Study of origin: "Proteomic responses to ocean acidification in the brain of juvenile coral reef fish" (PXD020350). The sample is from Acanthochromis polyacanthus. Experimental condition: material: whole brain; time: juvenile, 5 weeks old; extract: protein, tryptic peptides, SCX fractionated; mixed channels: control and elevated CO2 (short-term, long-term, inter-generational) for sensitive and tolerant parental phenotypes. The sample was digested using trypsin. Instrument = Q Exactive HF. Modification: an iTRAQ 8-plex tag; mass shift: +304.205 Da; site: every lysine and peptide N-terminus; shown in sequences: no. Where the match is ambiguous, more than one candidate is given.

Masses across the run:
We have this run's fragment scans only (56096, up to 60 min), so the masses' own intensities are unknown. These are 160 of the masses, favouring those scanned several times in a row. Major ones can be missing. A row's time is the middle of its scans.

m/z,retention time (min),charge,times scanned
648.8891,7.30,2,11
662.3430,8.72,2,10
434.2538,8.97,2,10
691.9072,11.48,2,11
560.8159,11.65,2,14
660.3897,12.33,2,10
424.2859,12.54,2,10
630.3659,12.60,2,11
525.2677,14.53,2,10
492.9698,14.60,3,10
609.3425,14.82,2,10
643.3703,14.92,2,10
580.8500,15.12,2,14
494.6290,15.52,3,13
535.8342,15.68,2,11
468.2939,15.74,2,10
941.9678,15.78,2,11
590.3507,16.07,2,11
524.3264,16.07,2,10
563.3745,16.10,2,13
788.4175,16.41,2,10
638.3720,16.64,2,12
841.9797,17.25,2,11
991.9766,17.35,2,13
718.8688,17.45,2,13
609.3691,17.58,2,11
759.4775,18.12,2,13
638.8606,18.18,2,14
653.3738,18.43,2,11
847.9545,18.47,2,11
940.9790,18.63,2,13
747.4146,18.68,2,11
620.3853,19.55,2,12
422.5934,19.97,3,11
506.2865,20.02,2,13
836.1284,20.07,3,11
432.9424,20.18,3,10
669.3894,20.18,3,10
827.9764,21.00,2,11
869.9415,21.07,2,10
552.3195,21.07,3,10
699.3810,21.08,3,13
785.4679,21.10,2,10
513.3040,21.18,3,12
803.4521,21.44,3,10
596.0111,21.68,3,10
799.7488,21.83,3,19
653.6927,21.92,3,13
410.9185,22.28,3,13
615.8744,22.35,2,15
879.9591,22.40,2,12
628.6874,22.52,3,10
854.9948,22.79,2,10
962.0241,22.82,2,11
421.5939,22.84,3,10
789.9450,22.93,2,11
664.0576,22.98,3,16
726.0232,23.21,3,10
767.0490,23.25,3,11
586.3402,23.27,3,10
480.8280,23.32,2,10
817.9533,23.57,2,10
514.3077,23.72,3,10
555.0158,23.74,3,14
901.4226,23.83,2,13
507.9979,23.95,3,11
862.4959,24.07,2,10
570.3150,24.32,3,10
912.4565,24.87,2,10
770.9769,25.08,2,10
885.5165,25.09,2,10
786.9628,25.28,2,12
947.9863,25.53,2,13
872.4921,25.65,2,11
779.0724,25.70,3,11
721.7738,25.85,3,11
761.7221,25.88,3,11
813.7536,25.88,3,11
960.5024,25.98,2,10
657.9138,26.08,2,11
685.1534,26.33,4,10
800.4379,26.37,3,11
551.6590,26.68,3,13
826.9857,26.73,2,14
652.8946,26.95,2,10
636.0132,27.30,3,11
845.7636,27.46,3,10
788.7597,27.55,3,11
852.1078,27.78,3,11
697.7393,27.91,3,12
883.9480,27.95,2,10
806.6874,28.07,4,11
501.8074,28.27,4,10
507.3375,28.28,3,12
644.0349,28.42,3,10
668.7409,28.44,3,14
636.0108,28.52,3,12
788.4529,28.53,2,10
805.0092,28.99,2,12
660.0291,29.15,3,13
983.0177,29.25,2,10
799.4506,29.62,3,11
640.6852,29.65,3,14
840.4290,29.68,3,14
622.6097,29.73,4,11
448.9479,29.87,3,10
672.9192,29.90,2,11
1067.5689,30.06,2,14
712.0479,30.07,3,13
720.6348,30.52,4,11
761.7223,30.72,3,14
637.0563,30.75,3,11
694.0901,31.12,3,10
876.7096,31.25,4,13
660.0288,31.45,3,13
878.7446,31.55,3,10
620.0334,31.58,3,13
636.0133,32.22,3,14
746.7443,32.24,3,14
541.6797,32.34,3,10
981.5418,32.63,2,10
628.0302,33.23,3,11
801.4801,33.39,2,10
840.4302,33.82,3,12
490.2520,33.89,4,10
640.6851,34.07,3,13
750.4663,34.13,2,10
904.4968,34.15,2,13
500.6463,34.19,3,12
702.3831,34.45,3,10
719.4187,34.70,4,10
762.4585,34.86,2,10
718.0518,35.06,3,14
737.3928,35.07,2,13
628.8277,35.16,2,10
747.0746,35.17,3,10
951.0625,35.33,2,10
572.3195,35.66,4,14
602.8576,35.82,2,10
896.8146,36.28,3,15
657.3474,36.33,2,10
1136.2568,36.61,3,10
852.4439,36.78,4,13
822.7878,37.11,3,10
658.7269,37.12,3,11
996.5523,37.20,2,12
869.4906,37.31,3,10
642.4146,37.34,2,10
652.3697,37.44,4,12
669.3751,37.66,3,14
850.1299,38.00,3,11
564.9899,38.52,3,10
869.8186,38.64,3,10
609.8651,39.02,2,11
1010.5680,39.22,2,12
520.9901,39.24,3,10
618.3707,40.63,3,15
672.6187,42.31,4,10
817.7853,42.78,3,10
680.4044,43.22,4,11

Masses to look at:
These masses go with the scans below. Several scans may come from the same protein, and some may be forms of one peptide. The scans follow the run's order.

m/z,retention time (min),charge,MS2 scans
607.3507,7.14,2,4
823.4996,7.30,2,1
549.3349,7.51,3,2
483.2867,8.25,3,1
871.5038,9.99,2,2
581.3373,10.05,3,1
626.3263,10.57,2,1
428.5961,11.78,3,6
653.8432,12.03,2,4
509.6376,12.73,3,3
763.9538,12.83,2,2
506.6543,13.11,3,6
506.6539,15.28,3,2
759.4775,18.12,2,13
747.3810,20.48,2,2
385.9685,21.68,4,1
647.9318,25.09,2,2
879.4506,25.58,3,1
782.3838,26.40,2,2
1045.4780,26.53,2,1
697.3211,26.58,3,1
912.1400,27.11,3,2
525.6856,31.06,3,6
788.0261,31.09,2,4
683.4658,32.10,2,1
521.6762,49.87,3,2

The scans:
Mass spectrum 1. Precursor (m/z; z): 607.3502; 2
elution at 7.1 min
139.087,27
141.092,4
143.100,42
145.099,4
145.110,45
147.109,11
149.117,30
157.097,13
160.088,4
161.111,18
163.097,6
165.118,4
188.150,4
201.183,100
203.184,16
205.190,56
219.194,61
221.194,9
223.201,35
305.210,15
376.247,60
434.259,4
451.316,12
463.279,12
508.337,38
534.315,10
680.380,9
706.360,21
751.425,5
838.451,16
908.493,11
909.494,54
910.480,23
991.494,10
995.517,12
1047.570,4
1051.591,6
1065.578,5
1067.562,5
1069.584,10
Interpreted peaks:
mz,ion
451.316,y(1)
508.337,y(2)
680.380,y(4)
751.425,y(5)
838.451,y(6)
376.247,b(1)
463.279,b(2)
534.315,b(3)
706.360,b(5)
305.210,tag ion
Match: ASAGDGK [high]
Source protein: Myelin basic protein (A0A3Q1EK22)

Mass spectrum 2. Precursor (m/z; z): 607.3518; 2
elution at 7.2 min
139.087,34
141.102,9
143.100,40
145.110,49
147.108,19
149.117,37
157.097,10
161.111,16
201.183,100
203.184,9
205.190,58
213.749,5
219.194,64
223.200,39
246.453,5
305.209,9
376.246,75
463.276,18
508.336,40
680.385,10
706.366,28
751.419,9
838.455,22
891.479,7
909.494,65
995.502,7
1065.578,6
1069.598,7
Same precursor as scan 1 and at about the same time. Recurring here: that scan's b(1), b(2), b(5), y(2), y(4), y(5) and y(6).
Interpreted peaks:
mz,ion
508.336,y(2)
680.385,y(4)
751.419,y(5)
838.455,y(6)
376.246,b(1)
463.276,b(2)
706.366,b(5)
305.209,tag ion
Match: ASAGDGK [high]
Source protein: Myelin basic protein (A0A3Q1EK22)

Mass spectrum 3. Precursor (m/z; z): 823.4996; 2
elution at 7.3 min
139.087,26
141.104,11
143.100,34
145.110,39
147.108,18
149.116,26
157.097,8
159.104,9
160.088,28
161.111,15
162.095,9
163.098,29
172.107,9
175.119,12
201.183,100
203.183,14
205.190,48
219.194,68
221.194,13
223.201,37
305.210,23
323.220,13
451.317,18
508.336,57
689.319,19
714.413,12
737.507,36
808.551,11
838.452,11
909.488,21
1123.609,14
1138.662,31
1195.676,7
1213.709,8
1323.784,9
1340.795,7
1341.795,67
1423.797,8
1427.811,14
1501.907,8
Against scan 2, this peptide measures about 432.30 Da heavier. Shared peaks include that scan's y(2) and y(6). Moved by the same mass: scan 2's b(1) to 808.551 (b(2) here), b(5) to 1138.662 (b(6) here).
Interpreted peaks:
mz,ion
451.317,y(1)
508.336,y(2)
838.452,y(6)
909.488,y(7)
737.507,b(1)
808.551,b(2)
1138.662,b(6)
1195.676,b(7)
305.210,tag ion
Match: KASAGDGK [high]
Source protein: Myelin basic protein (A0A3Q1EK22)

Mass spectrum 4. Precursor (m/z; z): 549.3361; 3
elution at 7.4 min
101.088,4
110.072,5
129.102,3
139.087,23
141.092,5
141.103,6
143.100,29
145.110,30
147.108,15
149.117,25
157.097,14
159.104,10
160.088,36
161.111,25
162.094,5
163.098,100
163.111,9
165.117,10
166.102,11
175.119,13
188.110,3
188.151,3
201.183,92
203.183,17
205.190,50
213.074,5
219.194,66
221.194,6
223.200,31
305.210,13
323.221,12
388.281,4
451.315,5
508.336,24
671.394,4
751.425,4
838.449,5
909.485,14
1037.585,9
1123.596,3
Same neutral mass as scan 3, at another charge and at about the same time. Recurring here: that scan's y(1), y(2), y(6) and y(7).
Interpreted peaks:
mz,ion
451.315,y(1)
508.336,y(2)
751.425,y(5)
838.449,y(6)
909.485,y(7)
305.210,tag ion
Match: KASAGDGK [fairly high]
Source protein: Myelin basic protein (A0A3Q1EK22)

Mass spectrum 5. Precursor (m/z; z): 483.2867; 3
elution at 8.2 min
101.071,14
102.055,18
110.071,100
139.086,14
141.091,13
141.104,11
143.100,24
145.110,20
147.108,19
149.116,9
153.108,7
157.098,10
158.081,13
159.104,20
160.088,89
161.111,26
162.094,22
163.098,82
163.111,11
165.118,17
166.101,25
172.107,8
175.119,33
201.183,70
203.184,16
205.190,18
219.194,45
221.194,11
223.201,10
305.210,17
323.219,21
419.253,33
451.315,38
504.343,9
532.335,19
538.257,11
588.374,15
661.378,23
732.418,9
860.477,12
Interpreted peaks:
mz,ion
451.315,y(1)
588.374,y(2)
419.253,b(1)
532.335,b(2)
661.378,b(3)
732.418,b(4)
860.477,b(5)
504.343,a(2)
101.071,Imm-Q
102.055,Imm-E
110.071,Imm-H
305.210,tag ion
Match: NLEAQHK [high]
Source protein: Septin (A0A3Q1GYH6)

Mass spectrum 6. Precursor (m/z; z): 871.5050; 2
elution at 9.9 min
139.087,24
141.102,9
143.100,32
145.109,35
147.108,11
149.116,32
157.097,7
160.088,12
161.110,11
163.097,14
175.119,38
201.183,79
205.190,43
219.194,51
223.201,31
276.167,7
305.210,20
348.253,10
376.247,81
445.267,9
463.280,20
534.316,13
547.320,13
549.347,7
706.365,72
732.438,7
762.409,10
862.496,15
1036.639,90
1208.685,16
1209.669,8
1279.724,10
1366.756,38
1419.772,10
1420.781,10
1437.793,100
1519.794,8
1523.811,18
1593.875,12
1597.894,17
Relative to scan 2, this peptide measures about 528.31 Da heavier. Shared peaks include that scan's b(1), b(2) and b(5). Shifted by that mass: that scan's y(2) to 1036.639 (y(7) here), y(4) to 1208.685 (y(9) here), y(5) to 1279.724 (y(10) here), y(6) to 1366.756 (y(11) here).
Interpreted peaks:
mz,ion
175.119,y(1)
276.167,y(2)
547.320,y(5)
1036.639,y(7)
1208.685,y(9)
1279.724,y(10)
1366.756,y(11)
376.247,b(1)
463.280,b(2)
534.316,b(3)
706.365,b(5)
445.267,b(2)-H2O
348.253,a(1)
862.496,precursor-H2O²⁺
305.210,tag ion
Match: ASAGDGKGTLTR [high]
Source protein: Myelin basic protein (A0A3Q1EK22)

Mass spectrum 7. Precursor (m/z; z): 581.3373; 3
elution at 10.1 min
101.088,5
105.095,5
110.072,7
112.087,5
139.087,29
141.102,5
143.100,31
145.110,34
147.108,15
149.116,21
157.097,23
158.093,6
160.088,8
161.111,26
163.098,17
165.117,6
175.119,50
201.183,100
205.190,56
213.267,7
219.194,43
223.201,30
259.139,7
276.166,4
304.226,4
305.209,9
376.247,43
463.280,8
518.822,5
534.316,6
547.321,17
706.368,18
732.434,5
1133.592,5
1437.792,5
The same neutral mass as scan 6, in a different charge state and at about the same time. Shared peaks include that scan's b(1), b(2), b(3), b(5), y(1), y(2) and y(5).
Interpreted peaks:
mz,ion
175.119,y(1)
276.166,y(2)
547.321,y(5)
518.822,y(7)²⁺
376.247,b(1)
463.280,b(2)
534.316,b(3)
706.368,b(5)
158.093,y(1)-NH3
259.139,y(2)-NH3
112.087,Imm-R-NH3
305.209,tag ion
Match: ASAGDGKGTLTR [high]
Source protein: Myelin basic protein (A0A3Q1EK22)

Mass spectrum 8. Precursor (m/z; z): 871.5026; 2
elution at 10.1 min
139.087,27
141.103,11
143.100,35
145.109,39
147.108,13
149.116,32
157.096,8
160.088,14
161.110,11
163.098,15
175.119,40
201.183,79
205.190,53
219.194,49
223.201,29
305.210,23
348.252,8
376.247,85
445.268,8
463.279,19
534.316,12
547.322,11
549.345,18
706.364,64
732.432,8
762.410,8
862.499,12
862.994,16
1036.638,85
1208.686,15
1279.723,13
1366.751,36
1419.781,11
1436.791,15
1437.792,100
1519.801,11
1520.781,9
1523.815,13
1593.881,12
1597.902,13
Same neutral mass as scan 7, in a different charge state and at about the same time. The peaks in common include scan 7's b(1), b(2), b(3), b(5), y(1) and y(5).
Interpreted peaks:
mz,ion
175.119,y(1)
547.322,y(5)
1036.638,y(7)
1208.686,y(9)
1279.723,y(10)
1366.751,y(11)
376.247,b(1)
463.279,b(2)
534.316,b(3)
706.364,b(5)
445.268,b(2)-H2O
348.252,a(1)
862.499,precursor-H2O²⁺
862.994,precursor-NH3²⁺
305.210,tag ion
Match: ASAGDGKGTLTR [high]
Source protein: Myelin basic protein (A0A3Q1EK22)

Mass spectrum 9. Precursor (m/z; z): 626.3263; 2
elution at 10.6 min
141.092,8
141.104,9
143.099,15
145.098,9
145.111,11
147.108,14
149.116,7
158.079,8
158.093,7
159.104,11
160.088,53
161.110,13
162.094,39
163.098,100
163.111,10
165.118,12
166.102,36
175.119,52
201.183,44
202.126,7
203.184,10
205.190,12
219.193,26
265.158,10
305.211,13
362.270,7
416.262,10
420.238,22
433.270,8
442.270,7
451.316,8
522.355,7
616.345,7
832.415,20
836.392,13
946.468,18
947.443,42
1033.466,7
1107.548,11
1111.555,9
Interpreted peaks:
mz,ion
175.119,y(1)
416.262,y(3)
616.345,y(5)
832.415,y(7)
420.238,b(1)
836.392,b(5)
158.093,y(1)-NH3
305.211,tag ion
Match: DSEAELQR [high]
Source protein: Septin (A0A3Q1GYH6)

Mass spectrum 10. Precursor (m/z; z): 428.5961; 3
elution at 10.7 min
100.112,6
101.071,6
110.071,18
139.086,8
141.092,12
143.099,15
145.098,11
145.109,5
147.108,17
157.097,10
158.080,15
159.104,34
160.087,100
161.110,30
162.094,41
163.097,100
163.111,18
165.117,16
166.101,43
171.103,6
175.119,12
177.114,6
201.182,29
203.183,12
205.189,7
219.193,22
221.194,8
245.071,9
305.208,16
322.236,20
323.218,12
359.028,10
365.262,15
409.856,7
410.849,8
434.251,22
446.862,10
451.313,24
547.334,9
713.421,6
Interpreted peaks: no assignments
Match: no confident match

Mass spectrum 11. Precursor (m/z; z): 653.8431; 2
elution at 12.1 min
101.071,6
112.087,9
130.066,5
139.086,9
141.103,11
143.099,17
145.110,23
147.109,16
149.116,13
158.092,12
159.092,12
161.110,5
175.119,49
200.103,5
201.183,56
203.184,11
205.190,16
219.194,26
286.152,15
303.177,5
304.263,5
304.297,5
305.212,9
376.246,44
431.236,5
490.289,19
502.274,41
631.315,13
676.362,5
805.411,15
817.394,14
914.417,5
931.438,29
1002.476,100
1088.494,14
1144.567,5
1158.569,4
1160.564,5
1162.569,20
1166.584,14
Interpreted peaks:
mz,ion
175.119,y(1)
303.177,y(2)
431.236,y(3)
502.274,y(4)
631.315,y(5)
817.394,y(6)
931.438,y(7)
376.246,b(1)
490.289,b(2)
805.411,b(4)
158.092,y(1)-NH3
286.152,y(2)-NH3
914.417,y(7)-NH3
200.103,int AQ
101.071,Imm-Q
112.087,Imm-R-NH3
159.092,Imm-W
305.212,tag ion
Match: ANWEAQQR [high]
Source protein: Septin (A0A3Q1GYH6)

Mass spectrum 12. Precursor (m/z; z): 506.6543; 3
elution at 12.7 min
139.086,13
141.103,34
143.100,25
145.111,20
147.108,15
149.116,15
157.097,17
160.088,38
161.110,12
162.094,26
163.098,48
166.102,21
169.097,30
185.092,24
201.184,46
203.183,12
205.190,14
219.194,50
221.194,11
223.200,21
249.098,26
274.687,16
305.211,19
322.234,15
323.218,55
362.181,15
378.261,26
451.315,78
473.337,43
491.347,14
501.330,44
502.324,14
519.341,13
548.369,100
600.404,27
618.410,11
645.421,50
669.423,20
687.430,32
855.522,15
Interpreted peaks:
mz,ion
451.315,y(1)
548.369,y(2)
274.687,y(2)²⁺
645.421,y(3)
323.218,y(3)²⁺
519.341,b(2)
618.410,b(3)
501.330,b(2)-H2O
600.404,b(3)-H2O
687.430,b(4)-H2O
855.522,b(6)-H2O
378.261,a(1)
491.347,a(2)
141.103,int PA-CO
157.097,int SP-CO
169.097,int PA
185.092,int SP
305.211,tag ion
Match: TIVSPAPPK [high]
Source protein: Myelin basic protein (A0A3Q1EK22)

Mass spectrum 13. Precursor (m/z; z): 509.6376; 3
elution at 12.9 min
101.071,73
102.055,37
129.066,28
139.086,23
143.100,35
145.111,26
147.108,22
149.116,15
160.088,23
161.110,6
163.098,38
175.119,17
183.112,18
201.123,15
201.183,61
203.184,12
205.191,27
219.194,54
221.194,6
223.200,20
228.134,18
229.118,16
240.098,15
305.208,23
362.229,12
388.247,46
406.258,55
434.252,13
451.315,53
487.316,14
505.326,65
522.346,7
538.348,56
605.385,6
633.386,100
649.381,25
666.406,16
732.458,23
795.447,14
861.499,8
Interpreted peaks:
mz,ion
451.315,y(1)
538.348,y(2)
666.406,y(3)
795.447,y(4)
406.258,b(1)
505.326,b(2)
633.386,b(3)
732.458,b(4)
861.499,b(5)
649.381,y(3)-NH3
487.316,b(2)-H2O
605.385,a(3)
101.071,Imm-Q
102.055,Imm-E
Match: TVQVEQSK [high]
Source protein: Septin (A0A3Q1GYH6)

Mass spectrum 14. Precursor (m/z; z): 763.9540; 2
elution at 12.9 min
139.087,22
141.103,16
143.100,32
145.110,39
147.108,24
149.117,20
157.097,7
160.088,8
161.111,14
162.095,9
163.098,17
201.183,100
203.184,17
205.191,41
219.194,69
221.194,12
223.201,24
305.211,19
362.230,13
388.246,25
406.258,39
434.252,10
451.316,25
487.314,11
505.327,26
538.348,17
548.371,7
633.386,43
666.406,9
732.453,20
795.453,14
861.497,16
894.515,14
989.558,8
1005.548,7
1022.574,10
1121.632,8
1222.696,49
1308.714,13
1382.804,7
The same neutral mass as scan 13, in a different charge state and at about the same time. Recurring here: that scan's b(2), b(3), b(4), b(5), y(1), y(2), y(3) and y(4).
Interpreted peaks:
mz,ion
451.316,y(1)
538.348,y(2)
666.406,y(3)
795.453,y(4)
894.515,y(5)
1022.574,y(6)
1121.632,y(7)
406.258,b(1)
505.327,b(2)
633.386,b(3)
732.453,b(4)
861.497,b(5)
989.558,b(6)
1005.548,y(6)-NH3
487.314,b(2)-H2O
305.211,tag ion
Match: TVQVEQSK [high]
Source protein: Septin (A0A3Q1GYH6)

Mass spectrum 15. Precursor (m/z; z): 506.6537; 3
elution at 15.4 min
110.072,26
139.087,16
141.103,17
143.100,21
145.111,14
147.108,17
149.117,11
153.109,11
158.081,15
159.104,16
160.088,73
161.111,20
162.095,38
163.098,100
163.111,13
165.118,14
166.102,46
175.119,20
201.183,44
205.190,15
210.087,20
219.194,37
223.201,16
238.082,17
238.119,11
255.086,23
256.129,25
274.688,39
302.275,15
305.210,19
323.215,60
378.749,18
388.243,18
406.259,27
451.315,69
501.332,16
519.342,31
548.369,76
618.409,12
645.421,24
Same precursor as scan 12, but 3 min later. The peaks in common include scan 12's b(2), b(3), y(1), y(2), y(2)²⁺, y(3) and y(3)²⁺.
Interpreted peaks:
mz,ion
451.315,y(1)
548.369,y(2)
274.688,y(2)²⁺
645.421,y(3)
323.215,y(3)²⁺
406.259,b(1)
519.342,b(2)
618.409,b(3)
501.332,b(2)-H2O
238.119,int SPA-H2O
256.129,int SPA
305.210,tag ion
Match: TIVSPAPPK [high]
Source protein: Myelin basic protein (A0A3Q1EK22)

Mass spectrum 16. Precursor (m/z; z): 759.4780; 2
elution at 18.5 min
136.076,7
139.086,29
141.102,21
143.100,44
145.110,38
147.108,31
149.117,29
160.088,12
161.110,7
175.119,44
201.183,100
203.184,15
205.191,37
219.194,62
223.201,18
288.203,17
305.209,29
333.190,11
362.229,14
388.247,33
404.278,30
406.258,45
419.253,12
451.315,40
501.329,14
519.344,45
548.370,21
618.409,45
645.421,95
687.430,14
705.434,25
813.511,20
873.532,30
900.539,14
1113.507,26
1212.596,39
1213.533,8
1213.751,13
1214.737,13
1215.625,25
The same neutral mass as scan 12, at another charge, but 6 min later. The peaks in common include scan 12's b(2), b(3), y(1), y(2) and y(3).
Interpreted peaks:
mz,ion
451.315,y(1)
548.370,y(2)
645.421,y(3)
813.511,y(5)
900.539,y(6)
406.258,b(1)
519.344,b(2)
618.409,b(3)
705.434,b(4)
873.532,b(6)
501.329,b(2)-H2O
687.430,b(4)-H2O
305.209,tag ion
Match: TIVSPAPPK [high]
Source protein: Myelin basic protein (A0A3Q1EK22)

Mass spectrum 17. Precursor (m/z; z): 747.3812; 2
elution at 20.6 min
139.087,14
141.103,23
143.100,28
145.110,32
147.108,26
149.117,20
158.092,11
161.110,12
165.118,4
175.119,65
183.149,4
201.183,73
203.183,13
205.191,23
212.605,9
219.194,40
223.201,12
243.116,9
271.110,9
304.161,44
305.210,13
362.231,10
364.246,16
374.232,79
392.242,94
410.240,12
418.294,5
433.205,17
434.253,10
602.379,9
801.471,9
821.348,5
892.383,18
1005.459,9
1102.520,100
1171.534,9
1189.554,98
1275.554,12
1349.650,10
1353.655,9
Interpreted peaks:
mz,ion
175.119,y(1)
304.161,y(2)
433.205,y(3)
821.348,y(6)
892.383,y(7)
1005.459,y(8)
1102.520,y(9)
392.242,b(1)
602.379,b(3)
801.471,b(5)
158.092,y(1)-NH3
364.246,a(1)
410.240,int PLAQ
305.210,tag ion
Match: SPLAQMEEER [high]
Source protein: Septin (A0A3Q1GYH6)

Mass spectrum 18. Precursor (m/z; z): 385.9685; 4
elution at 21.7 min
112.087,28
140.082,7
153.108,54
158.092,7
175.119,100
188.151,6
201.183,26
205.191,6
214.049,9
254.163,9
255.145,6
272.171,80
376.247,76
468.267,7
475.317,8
Interpreted peaks: no assignments
Match: not identified

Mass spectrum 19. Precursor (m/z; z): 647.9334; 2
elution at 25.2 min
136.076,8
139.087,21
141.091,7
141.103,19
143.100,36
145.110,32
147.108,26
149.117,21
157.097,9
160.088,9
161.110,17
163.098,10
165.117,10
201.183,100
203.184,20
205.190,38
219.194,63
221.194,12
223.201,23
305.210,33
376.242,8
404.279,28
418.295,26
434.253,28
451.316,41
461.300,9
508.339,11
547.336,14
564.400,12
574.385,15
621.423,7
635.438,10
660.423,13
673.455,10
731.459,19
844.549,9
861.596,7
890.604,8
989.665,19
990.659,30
Interpreted peaks: no assignments
Match: none found

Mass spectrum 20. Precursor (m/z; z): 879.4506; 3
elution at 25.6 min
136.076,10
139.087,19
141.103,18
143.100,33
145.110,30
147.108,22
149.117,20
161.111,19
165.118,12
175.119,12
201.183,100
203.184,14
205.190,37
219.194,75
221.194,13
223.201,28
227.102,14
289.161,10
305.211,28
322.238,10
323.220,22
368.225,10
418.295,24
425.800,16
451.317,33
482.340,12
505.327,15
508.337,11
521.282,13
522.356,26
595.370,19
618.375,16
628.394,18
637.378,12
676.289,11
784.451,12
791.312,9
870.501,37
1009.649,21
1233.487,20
Interpreted peaks:
mz,ion
175.119,y(1)
289.161,y(2)
676.289,y(5)
791.312,y(6)
1233.487,y(10)
418.295,b(1)
425.800,b(2)²⁺
482.340,b(3)²⁺
628.394,b(5)²⁺
136.076,Imm-Y
305.211,tag ion
Match: IKIYEFPETDDEEENR at M+1 [high]
Source protein: Septin (A0A3Q1GYH6)

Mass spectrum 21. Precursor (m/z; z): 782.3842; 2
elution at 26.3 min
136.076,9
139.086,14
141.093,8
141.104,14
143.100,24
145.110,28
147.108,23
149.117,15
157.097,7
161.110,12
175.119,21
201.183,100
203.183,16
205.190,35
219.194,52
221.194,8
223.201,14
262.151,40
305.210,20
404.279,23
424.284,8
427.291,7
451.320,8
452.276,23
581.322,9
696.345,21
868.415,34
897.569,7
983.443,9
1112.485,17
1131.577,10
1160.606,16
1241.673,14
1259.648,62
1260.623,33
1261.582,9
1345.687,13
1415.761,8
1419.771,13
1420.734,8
Interpreted peaks:
mz,ion
175.119,y(1)
262.151,y(2)
868.415,y(7)
983.443,y(8)
1112.485,y(9)
452.276,b(1)
581.322,b(2)
696.345,b(3)
424.284,a(1)
136.076,Imm-Y
305.210,tag ion
Match: FEDYLNSESR [high]
Source protein: Septin (A0A3Q1GYH6)

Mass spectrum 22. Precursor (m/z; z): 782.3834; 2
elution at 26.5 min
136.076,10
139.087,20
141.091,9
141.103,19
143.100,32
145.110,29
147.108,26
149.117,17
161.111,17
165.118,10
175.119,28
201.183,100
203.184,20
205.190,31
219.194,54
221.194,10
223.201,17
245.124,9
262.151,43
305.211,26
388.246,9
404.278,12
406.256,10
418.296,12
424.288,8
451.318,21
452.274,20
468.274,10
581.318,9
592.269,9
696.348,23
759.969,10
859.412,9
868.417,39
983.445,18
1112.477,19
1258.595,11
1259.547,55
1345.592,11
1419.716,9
The same precursor as scan 21 and at about the same time. Recurring here: scan 21's b(1), b(2), b(3), y(1), y(2), y(7), y(8) and y(9).
Interpreted peaks:
mz,ion
175.119,y(1)
262.151,y(2)
592.269,y(5)
868.417,y(7)
983.445,y(8)
1112.477,y(9)
452.274,b(1)
581.318,b(2)
696.348,b(3)
859.412,b(4)
245.124,y(2)-NH3
424.288,a(1)
136.076,Imm-Y
305.211,tag ion
Match: FEDYLNSESR [high]
Source protein: Septin (A0A3Q1GYH6)

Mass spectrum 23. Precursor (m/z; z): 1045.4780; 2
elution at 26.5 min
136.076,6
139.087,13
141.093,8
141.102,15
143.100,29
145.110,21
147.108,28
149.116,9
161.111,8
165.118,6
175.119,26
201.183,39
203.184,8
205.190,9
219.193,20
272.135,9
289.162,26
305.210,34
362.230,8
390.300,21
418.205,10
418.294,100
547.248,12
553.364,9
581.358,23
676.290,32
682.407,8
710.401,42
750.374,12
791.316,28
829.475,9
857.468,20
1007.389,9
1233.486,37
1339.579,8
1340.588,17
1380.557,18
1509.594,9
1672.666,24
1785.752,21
Interpreted peaks:
mz,ion
175.119,y(1)
289.162,y(2)
418.205,y(3)
547.248,y(4)
676.290,y(5)
791.316,y(6)
1007.389,y(8)
1233.486,y(10)
1380.557,y(11)
1509.594,y(12)
1672.666,y(13)
418.294,b(1)
581.358,b(2)
710.401,b(3)
857.468,b(4)
272.135,y(2)-NH3
390.300,a(1)
553.364,a(2)
682.407,a(3)
829.475,a(4)
136.076,Imm-Y
305.210,tag ion
Match: IYEFPETDDEEENR [high]
Source protein: Septin (A0A3Q1GYH6)

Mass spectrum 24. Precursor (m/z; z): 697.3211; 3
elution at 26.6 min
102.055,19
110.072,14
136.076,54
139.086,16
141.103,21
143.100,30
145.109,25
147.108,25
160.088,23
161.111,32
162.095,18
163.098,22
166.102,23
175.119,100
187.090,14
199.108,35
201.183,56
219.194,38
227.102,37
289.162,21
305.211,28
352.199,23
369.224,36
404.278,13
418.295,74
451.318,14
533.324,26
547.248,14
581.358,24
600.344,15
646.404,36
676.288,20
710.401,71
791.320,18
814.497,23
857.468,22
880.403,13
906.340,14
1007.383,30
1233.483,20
The same neutral mass as scan 23, in a different charge state and at about the same time. Recurring here: that scan's b(4), y(1), y(2), y(4), y(5), y(6), y(8) and y(10).
Interpreted peaks:
mz,ion
175.119,y(1)
289.162,y(2)
547.248,y(4)
676.288,y(5)
791.320,y(6)
906.340,y(7)
1007.383,y(8)
1233.483,y(10)
418.295,b(1)
581.358,b(2)
710.401,b(3)
857.468,b(4)
199.108,int PE-CO
227.102,int PE
102.055,Imm-E
136.076,Imm-Y
305.211,tag ion
Match: IYEFPETDDEEENR [high]
Source protein: Septin (A0A3Q1GYH6)

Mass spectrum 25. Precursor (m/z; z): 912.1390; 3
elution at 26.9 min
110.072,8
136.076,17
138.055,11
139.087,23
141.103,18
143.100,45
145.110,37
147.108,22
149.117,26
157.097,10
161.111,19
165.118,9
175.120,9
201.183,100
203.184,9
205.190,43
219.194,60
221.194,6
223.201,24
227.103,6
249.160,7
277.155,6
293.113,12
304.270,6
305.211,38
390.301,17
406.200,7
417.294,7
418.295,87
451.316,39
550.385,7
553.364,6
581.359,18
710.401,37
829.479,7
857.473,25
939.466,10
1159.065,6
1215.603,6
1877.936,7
Against scan 24, the neutral mass is about 644.45 Da heavier. Recurring here: that scan's b(1), b(2), b(3) and b(4). Moved by the same mass: scan 24's y(10) to 1877.936 (y(13) here).
Interpreted peaks:
mz,ion
451.316,y(1)
550.385,y(2)
1877.936,y(13)
939.466,y(13)²⁺
1159.065,y(16)²⁺
418.295,b(1)
581.359,b(2)
710.401,b(3)
857.473,b(4)
390.301,a(1)
553.364,a(2)
829.479,a(4)
136.076,Imm-Y
305.211,tag ion
Match: IYEFPETDDEEENRLVK [fairly high]
Source protein: Septin (A0A3Q1GYH6)

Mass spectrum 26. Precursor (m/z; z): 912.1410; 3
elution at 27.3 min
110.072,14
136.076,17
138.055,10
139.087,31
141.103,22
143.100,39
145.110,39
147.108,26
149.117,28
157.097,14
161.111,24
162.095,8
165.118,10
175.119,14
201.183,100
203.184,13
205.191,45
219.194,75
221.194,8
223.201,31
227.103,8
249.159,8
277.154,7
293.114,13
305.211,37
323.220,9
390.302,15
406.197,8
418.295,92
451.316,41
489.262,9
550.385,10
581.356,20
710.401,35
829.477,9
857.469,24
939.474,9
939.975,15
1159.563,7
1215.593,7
The same precursor as scan 25 and at about the same time. Recurring here: scan 25's b(1), b(2), b(3), b(4), y(1), y(2) and y(13)²⁺.
Interpreted peaks:
mz,ion
451.316,y(1)
550.385,y(2)
939.474,y(13)²⁺
418.295,b(1)
581.356,b(2)
710.401,b(3)
857.469,b(4)
390.302,a(1)
829.477,a(4)
136.076,Imm-Y
305.211,tag ion
939.975,y(13)²⁺+i
Match: IYEFPETDDEEENRLVK [fairly high]
Source protein: Septin (A0A3Q1GYH6)

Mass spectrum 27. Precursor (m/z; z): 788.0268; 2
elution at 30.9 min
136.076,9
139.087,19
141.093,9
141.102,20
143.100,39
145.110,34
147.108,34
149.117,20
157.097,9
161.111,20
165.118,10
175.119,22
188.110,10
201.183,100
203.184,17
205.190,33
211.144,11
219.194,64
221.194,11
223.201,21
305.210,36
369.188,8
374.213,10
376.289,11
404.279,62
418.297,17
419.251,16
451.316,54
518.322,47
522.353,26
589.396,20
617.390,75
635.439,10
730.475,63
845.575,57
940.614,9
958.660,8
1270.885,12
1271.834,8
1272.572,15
Interpreted peaks:
mz,ion
451.316,y(1)
522.353,y(2)
635.439,y(3)
845.575,y(5)
958.660,y(6)
404.279,b(1)
518.322,b(2)
617.390,b(3)
730.475,b(4)
940.614,b(6)
376.289,a(1)
589.396,a(3)
211.144,int IP
305.210,tag ion
Match: VNVIPLIAK [high]
Source protein: Septin (A0A3Q1GYH6)

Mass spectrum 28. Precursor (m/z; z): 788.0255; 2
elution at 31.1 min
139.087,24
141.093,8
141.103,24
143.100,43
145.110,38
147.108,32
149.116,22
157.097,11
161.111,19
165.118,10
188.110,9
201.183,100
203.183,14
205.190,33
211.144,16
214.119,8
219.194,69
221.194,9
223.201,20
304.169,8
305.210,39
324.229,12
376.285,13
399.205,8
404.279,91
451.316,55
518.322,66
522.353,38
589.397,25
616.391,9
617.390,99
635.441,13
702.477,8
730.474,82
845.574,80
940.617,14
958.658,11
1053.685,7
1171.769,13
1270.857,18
The same precursor as scan 27 and at about the same time. The peaks in common include that scan's b(3), b(4), b(6), y(1), y(2), y(3), y(5) and y(6).
Interpreted peaks:
mz,ion
451.316,y(1)
522.353,y(2)
635.441,y(3)
845.574,y(5)
958.658,y(6)
1171.769,y(8)
404.279,b(1)
518.322,b(2)
617.390,b(3)
730.474,b(4)
940.617,b(6)
1053.685,b(7)
376.285,a(1)
589.397,a(3)
702.477,a(4)
211.144,int IP
214.119,int NV
324.229,int IPL
305.210,tag ion
Match: VNVIPLIAK [high]
Source protein: Septin (A0A3Q1GYH6)

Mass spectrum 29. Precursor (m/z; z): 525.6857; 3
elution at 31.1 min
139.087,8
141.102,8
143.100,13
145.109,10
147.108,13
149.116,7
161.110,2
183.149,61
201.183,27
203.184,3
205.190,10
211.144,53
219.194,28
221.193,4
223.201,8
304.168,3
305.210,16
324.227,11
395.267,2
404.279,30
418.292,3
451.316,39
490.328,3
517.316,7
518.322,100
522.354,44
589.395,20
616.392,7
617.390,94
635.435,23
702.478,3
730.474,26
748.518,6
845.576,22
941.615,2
Same neutral mass as scan 28, at another charge and at about the same time. The peaks in common include that scan's b(1), b(2), b(3), b(4), y(1), y(2), y(3) and y(5).
Interpreted peaks:
mz,ion
451.316,y(1)
522.354,y(2)
635.435,y(3)
748.518,y(4)
845.576,y(5)
404.279,b(1)
518.322,b(2)
617.390,b(3)
730.474,b(4)
490.328,a(2)
589.395,a(3)
702.478,a(4)
183.149,int IP-CO
211.144,int IP
324.227,int IPL
305.210,tag ion
Match: VNVIPLIAK [high]
Source protein: Septin (A0A3Q1GYH6)

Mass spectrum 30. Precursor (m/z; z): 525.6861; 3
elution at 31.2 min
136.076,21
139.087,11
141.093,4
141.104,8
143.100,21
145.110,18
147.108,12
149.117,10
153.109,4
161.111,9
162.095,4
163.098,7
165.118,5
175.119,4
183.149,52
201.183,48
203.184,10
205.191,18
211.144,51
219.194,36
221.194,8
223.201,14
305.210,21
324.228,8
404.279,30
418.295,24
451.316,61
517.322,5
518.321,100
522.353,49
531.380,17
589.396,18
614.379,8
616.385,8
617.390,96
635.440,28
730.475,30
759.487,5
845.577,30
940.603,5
Same neutral mass as scan 28, at another charge and at about the same time. Recurring here: that scan's b(2), b(3), b(4), b(6), y(1), y(2), y(3) and y(5).
Interpreted peaks:
mz,ion
451.316,y(1)
522.353,y(2)
635.440,y(3)
845.577,y(5)
404.279,b(1)
518.321,b(2)
617.390,b(3)
730.475,b(4)
940.603,b(6)
589.396,a(3)
183.149,int IP-CO
211.144,int IP
324.228,int IPL
305.210,tag ion
Match: VNVIPLIAK [high]
Source protein: Septin (A0A3Q1GYH6)

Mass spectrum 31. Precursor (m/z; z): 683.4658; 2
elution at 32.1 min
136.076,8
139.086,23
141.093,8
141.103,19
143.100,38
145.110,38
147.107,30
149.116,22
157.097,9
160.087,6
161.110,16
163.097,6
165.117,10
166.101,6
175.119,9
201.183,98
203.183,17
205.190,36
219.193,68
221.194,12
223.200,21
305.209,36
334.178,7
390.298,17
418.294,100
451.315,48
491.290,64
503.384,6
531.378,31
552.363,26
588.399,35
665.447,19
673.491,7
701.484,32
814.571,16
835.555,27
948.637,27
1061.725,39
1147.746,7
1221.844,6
Interpreted peaks:
mz,ion
451.315,y(1)
552.363,y(2)
665.447,y(3)
835.555,y(5)
948.637,y(6)
418.294,b(1)
531.378,b(2)
588.399,b(3)
701.484,b(4)
814.571,b(5)
390.298,a(1)
503.384,a(2)
673.491,a(4)
305.209,tag ion
Match: LLGIITK [high]
Source protein: Chloride channel protein (A0A3Q1G7U9)

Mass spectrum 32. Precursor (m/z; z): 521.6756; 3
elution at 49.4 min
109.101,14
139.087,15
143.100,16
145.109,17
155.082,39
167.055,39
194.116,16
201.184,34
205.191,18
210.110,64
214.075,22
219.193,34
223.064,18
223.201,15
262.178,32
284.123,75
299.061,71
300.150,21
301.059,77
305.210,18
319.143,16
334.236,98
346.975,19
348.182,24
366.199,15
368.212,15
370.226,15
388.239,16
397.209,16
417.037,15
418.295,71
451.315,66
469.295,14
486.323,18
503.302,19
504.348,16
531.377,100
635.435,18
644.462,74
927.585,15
Interpreted peaks: no assignments
Match: no reliable match

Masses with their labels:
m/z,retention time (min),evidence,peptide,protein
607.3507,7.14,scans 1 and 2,ASAGDGK,Myelin basic protein (A0A3Q1EK22)
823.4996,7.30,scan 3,KASAGDGK,Myelin basic protein (A0A3Q1EK22)
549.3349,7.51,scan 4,KASAGDGK,Myelin basic protein (A0A3Q1EK22)
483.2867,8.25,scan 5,NLEAQHK,Septin (A0A3Q1GYH6)
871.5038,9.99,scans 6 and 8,ASAGDGKGTLTR,Myelin basic protein (A0A3Q1EK22)
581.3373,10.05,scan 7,ASAGDGKGTLTR,Myelin basic protein (A0A3Q1EK22)
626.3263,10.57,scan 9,DSEAELQR,Septin (A0A3Q1GYH6)
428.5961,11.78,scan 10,unknown,-
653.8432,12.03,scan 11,ANWEAQQR,Septin (A0A3Q1GYH6)
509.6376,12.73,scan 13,TVQVEQSK,Septin (A0A3Q1GYH6)
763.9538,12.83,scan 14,TVQVEQSK,Septin (A0A3Q1GYH6)
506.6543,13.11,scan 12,TIVSPAPPK,Myelin basic protein (A0A3Q1EK22)
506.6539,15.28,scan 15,TIVSPAPPK,Myelin basic protein (A0A3Q1EK22)
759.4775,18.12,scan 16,TIVSPAPPK,Myelin basic protein (A0A3Q1EK22)
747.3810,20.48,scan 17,SPLAQMEEER,Septin (A0A3Q1GYH6)
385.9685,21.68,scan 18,unknown,-
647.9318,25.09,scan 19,unknown,-
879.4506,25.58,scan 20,IKIYEFPETDDEEENR at M+1,Septin (A0A3Q1GYH6)
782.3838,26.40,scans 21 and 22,FEDYLNSESR,Septin (A0A3Q1GYH6)
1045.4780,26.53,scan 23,IYEFPETDDEEENR,Septin (A0A3Q1GYH6)
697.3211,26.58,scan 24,IYEFPETDDEEENR,Septin (A0A3Q1GYH6)
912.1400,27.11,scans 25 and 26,IYEFPETDDEEENRLVK,Septin (A0A3Q1GYH6)
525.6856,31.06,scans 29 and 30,VNVIPLIAK,Septin (A0A3Q1GYH6)
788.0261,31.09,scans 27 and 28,VNVIPLIAK,Septin (A0A3Q1GYH6)
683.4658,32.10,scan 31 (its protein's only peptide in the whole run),LLGIITK,Chloride channel protein (A0A3Q1G7U9) (rests on one peptide)
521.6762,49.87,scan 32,unknown,-

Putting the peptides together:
- Scans 1, 2, 3, 4, 6, 7, 8, 12, 15 and 16: 4 peptides of Myelin basic protein (A0A3Q1EK22). These scans cover residues 74-82 and 106-118 of its 132 residues.
- Scans 5, 9, 11, 13, 14, 17, 20, 21, 22, 23, 24, 25, 26, 27, 28, 29 and 30: 10 peptides of Septin (A0A3Q1GYH6). These scans cover residues 70-77, 118-127, 167-175, 200-218, 322-331, 362-369, 377-383 and 397-404 of its 426 residues.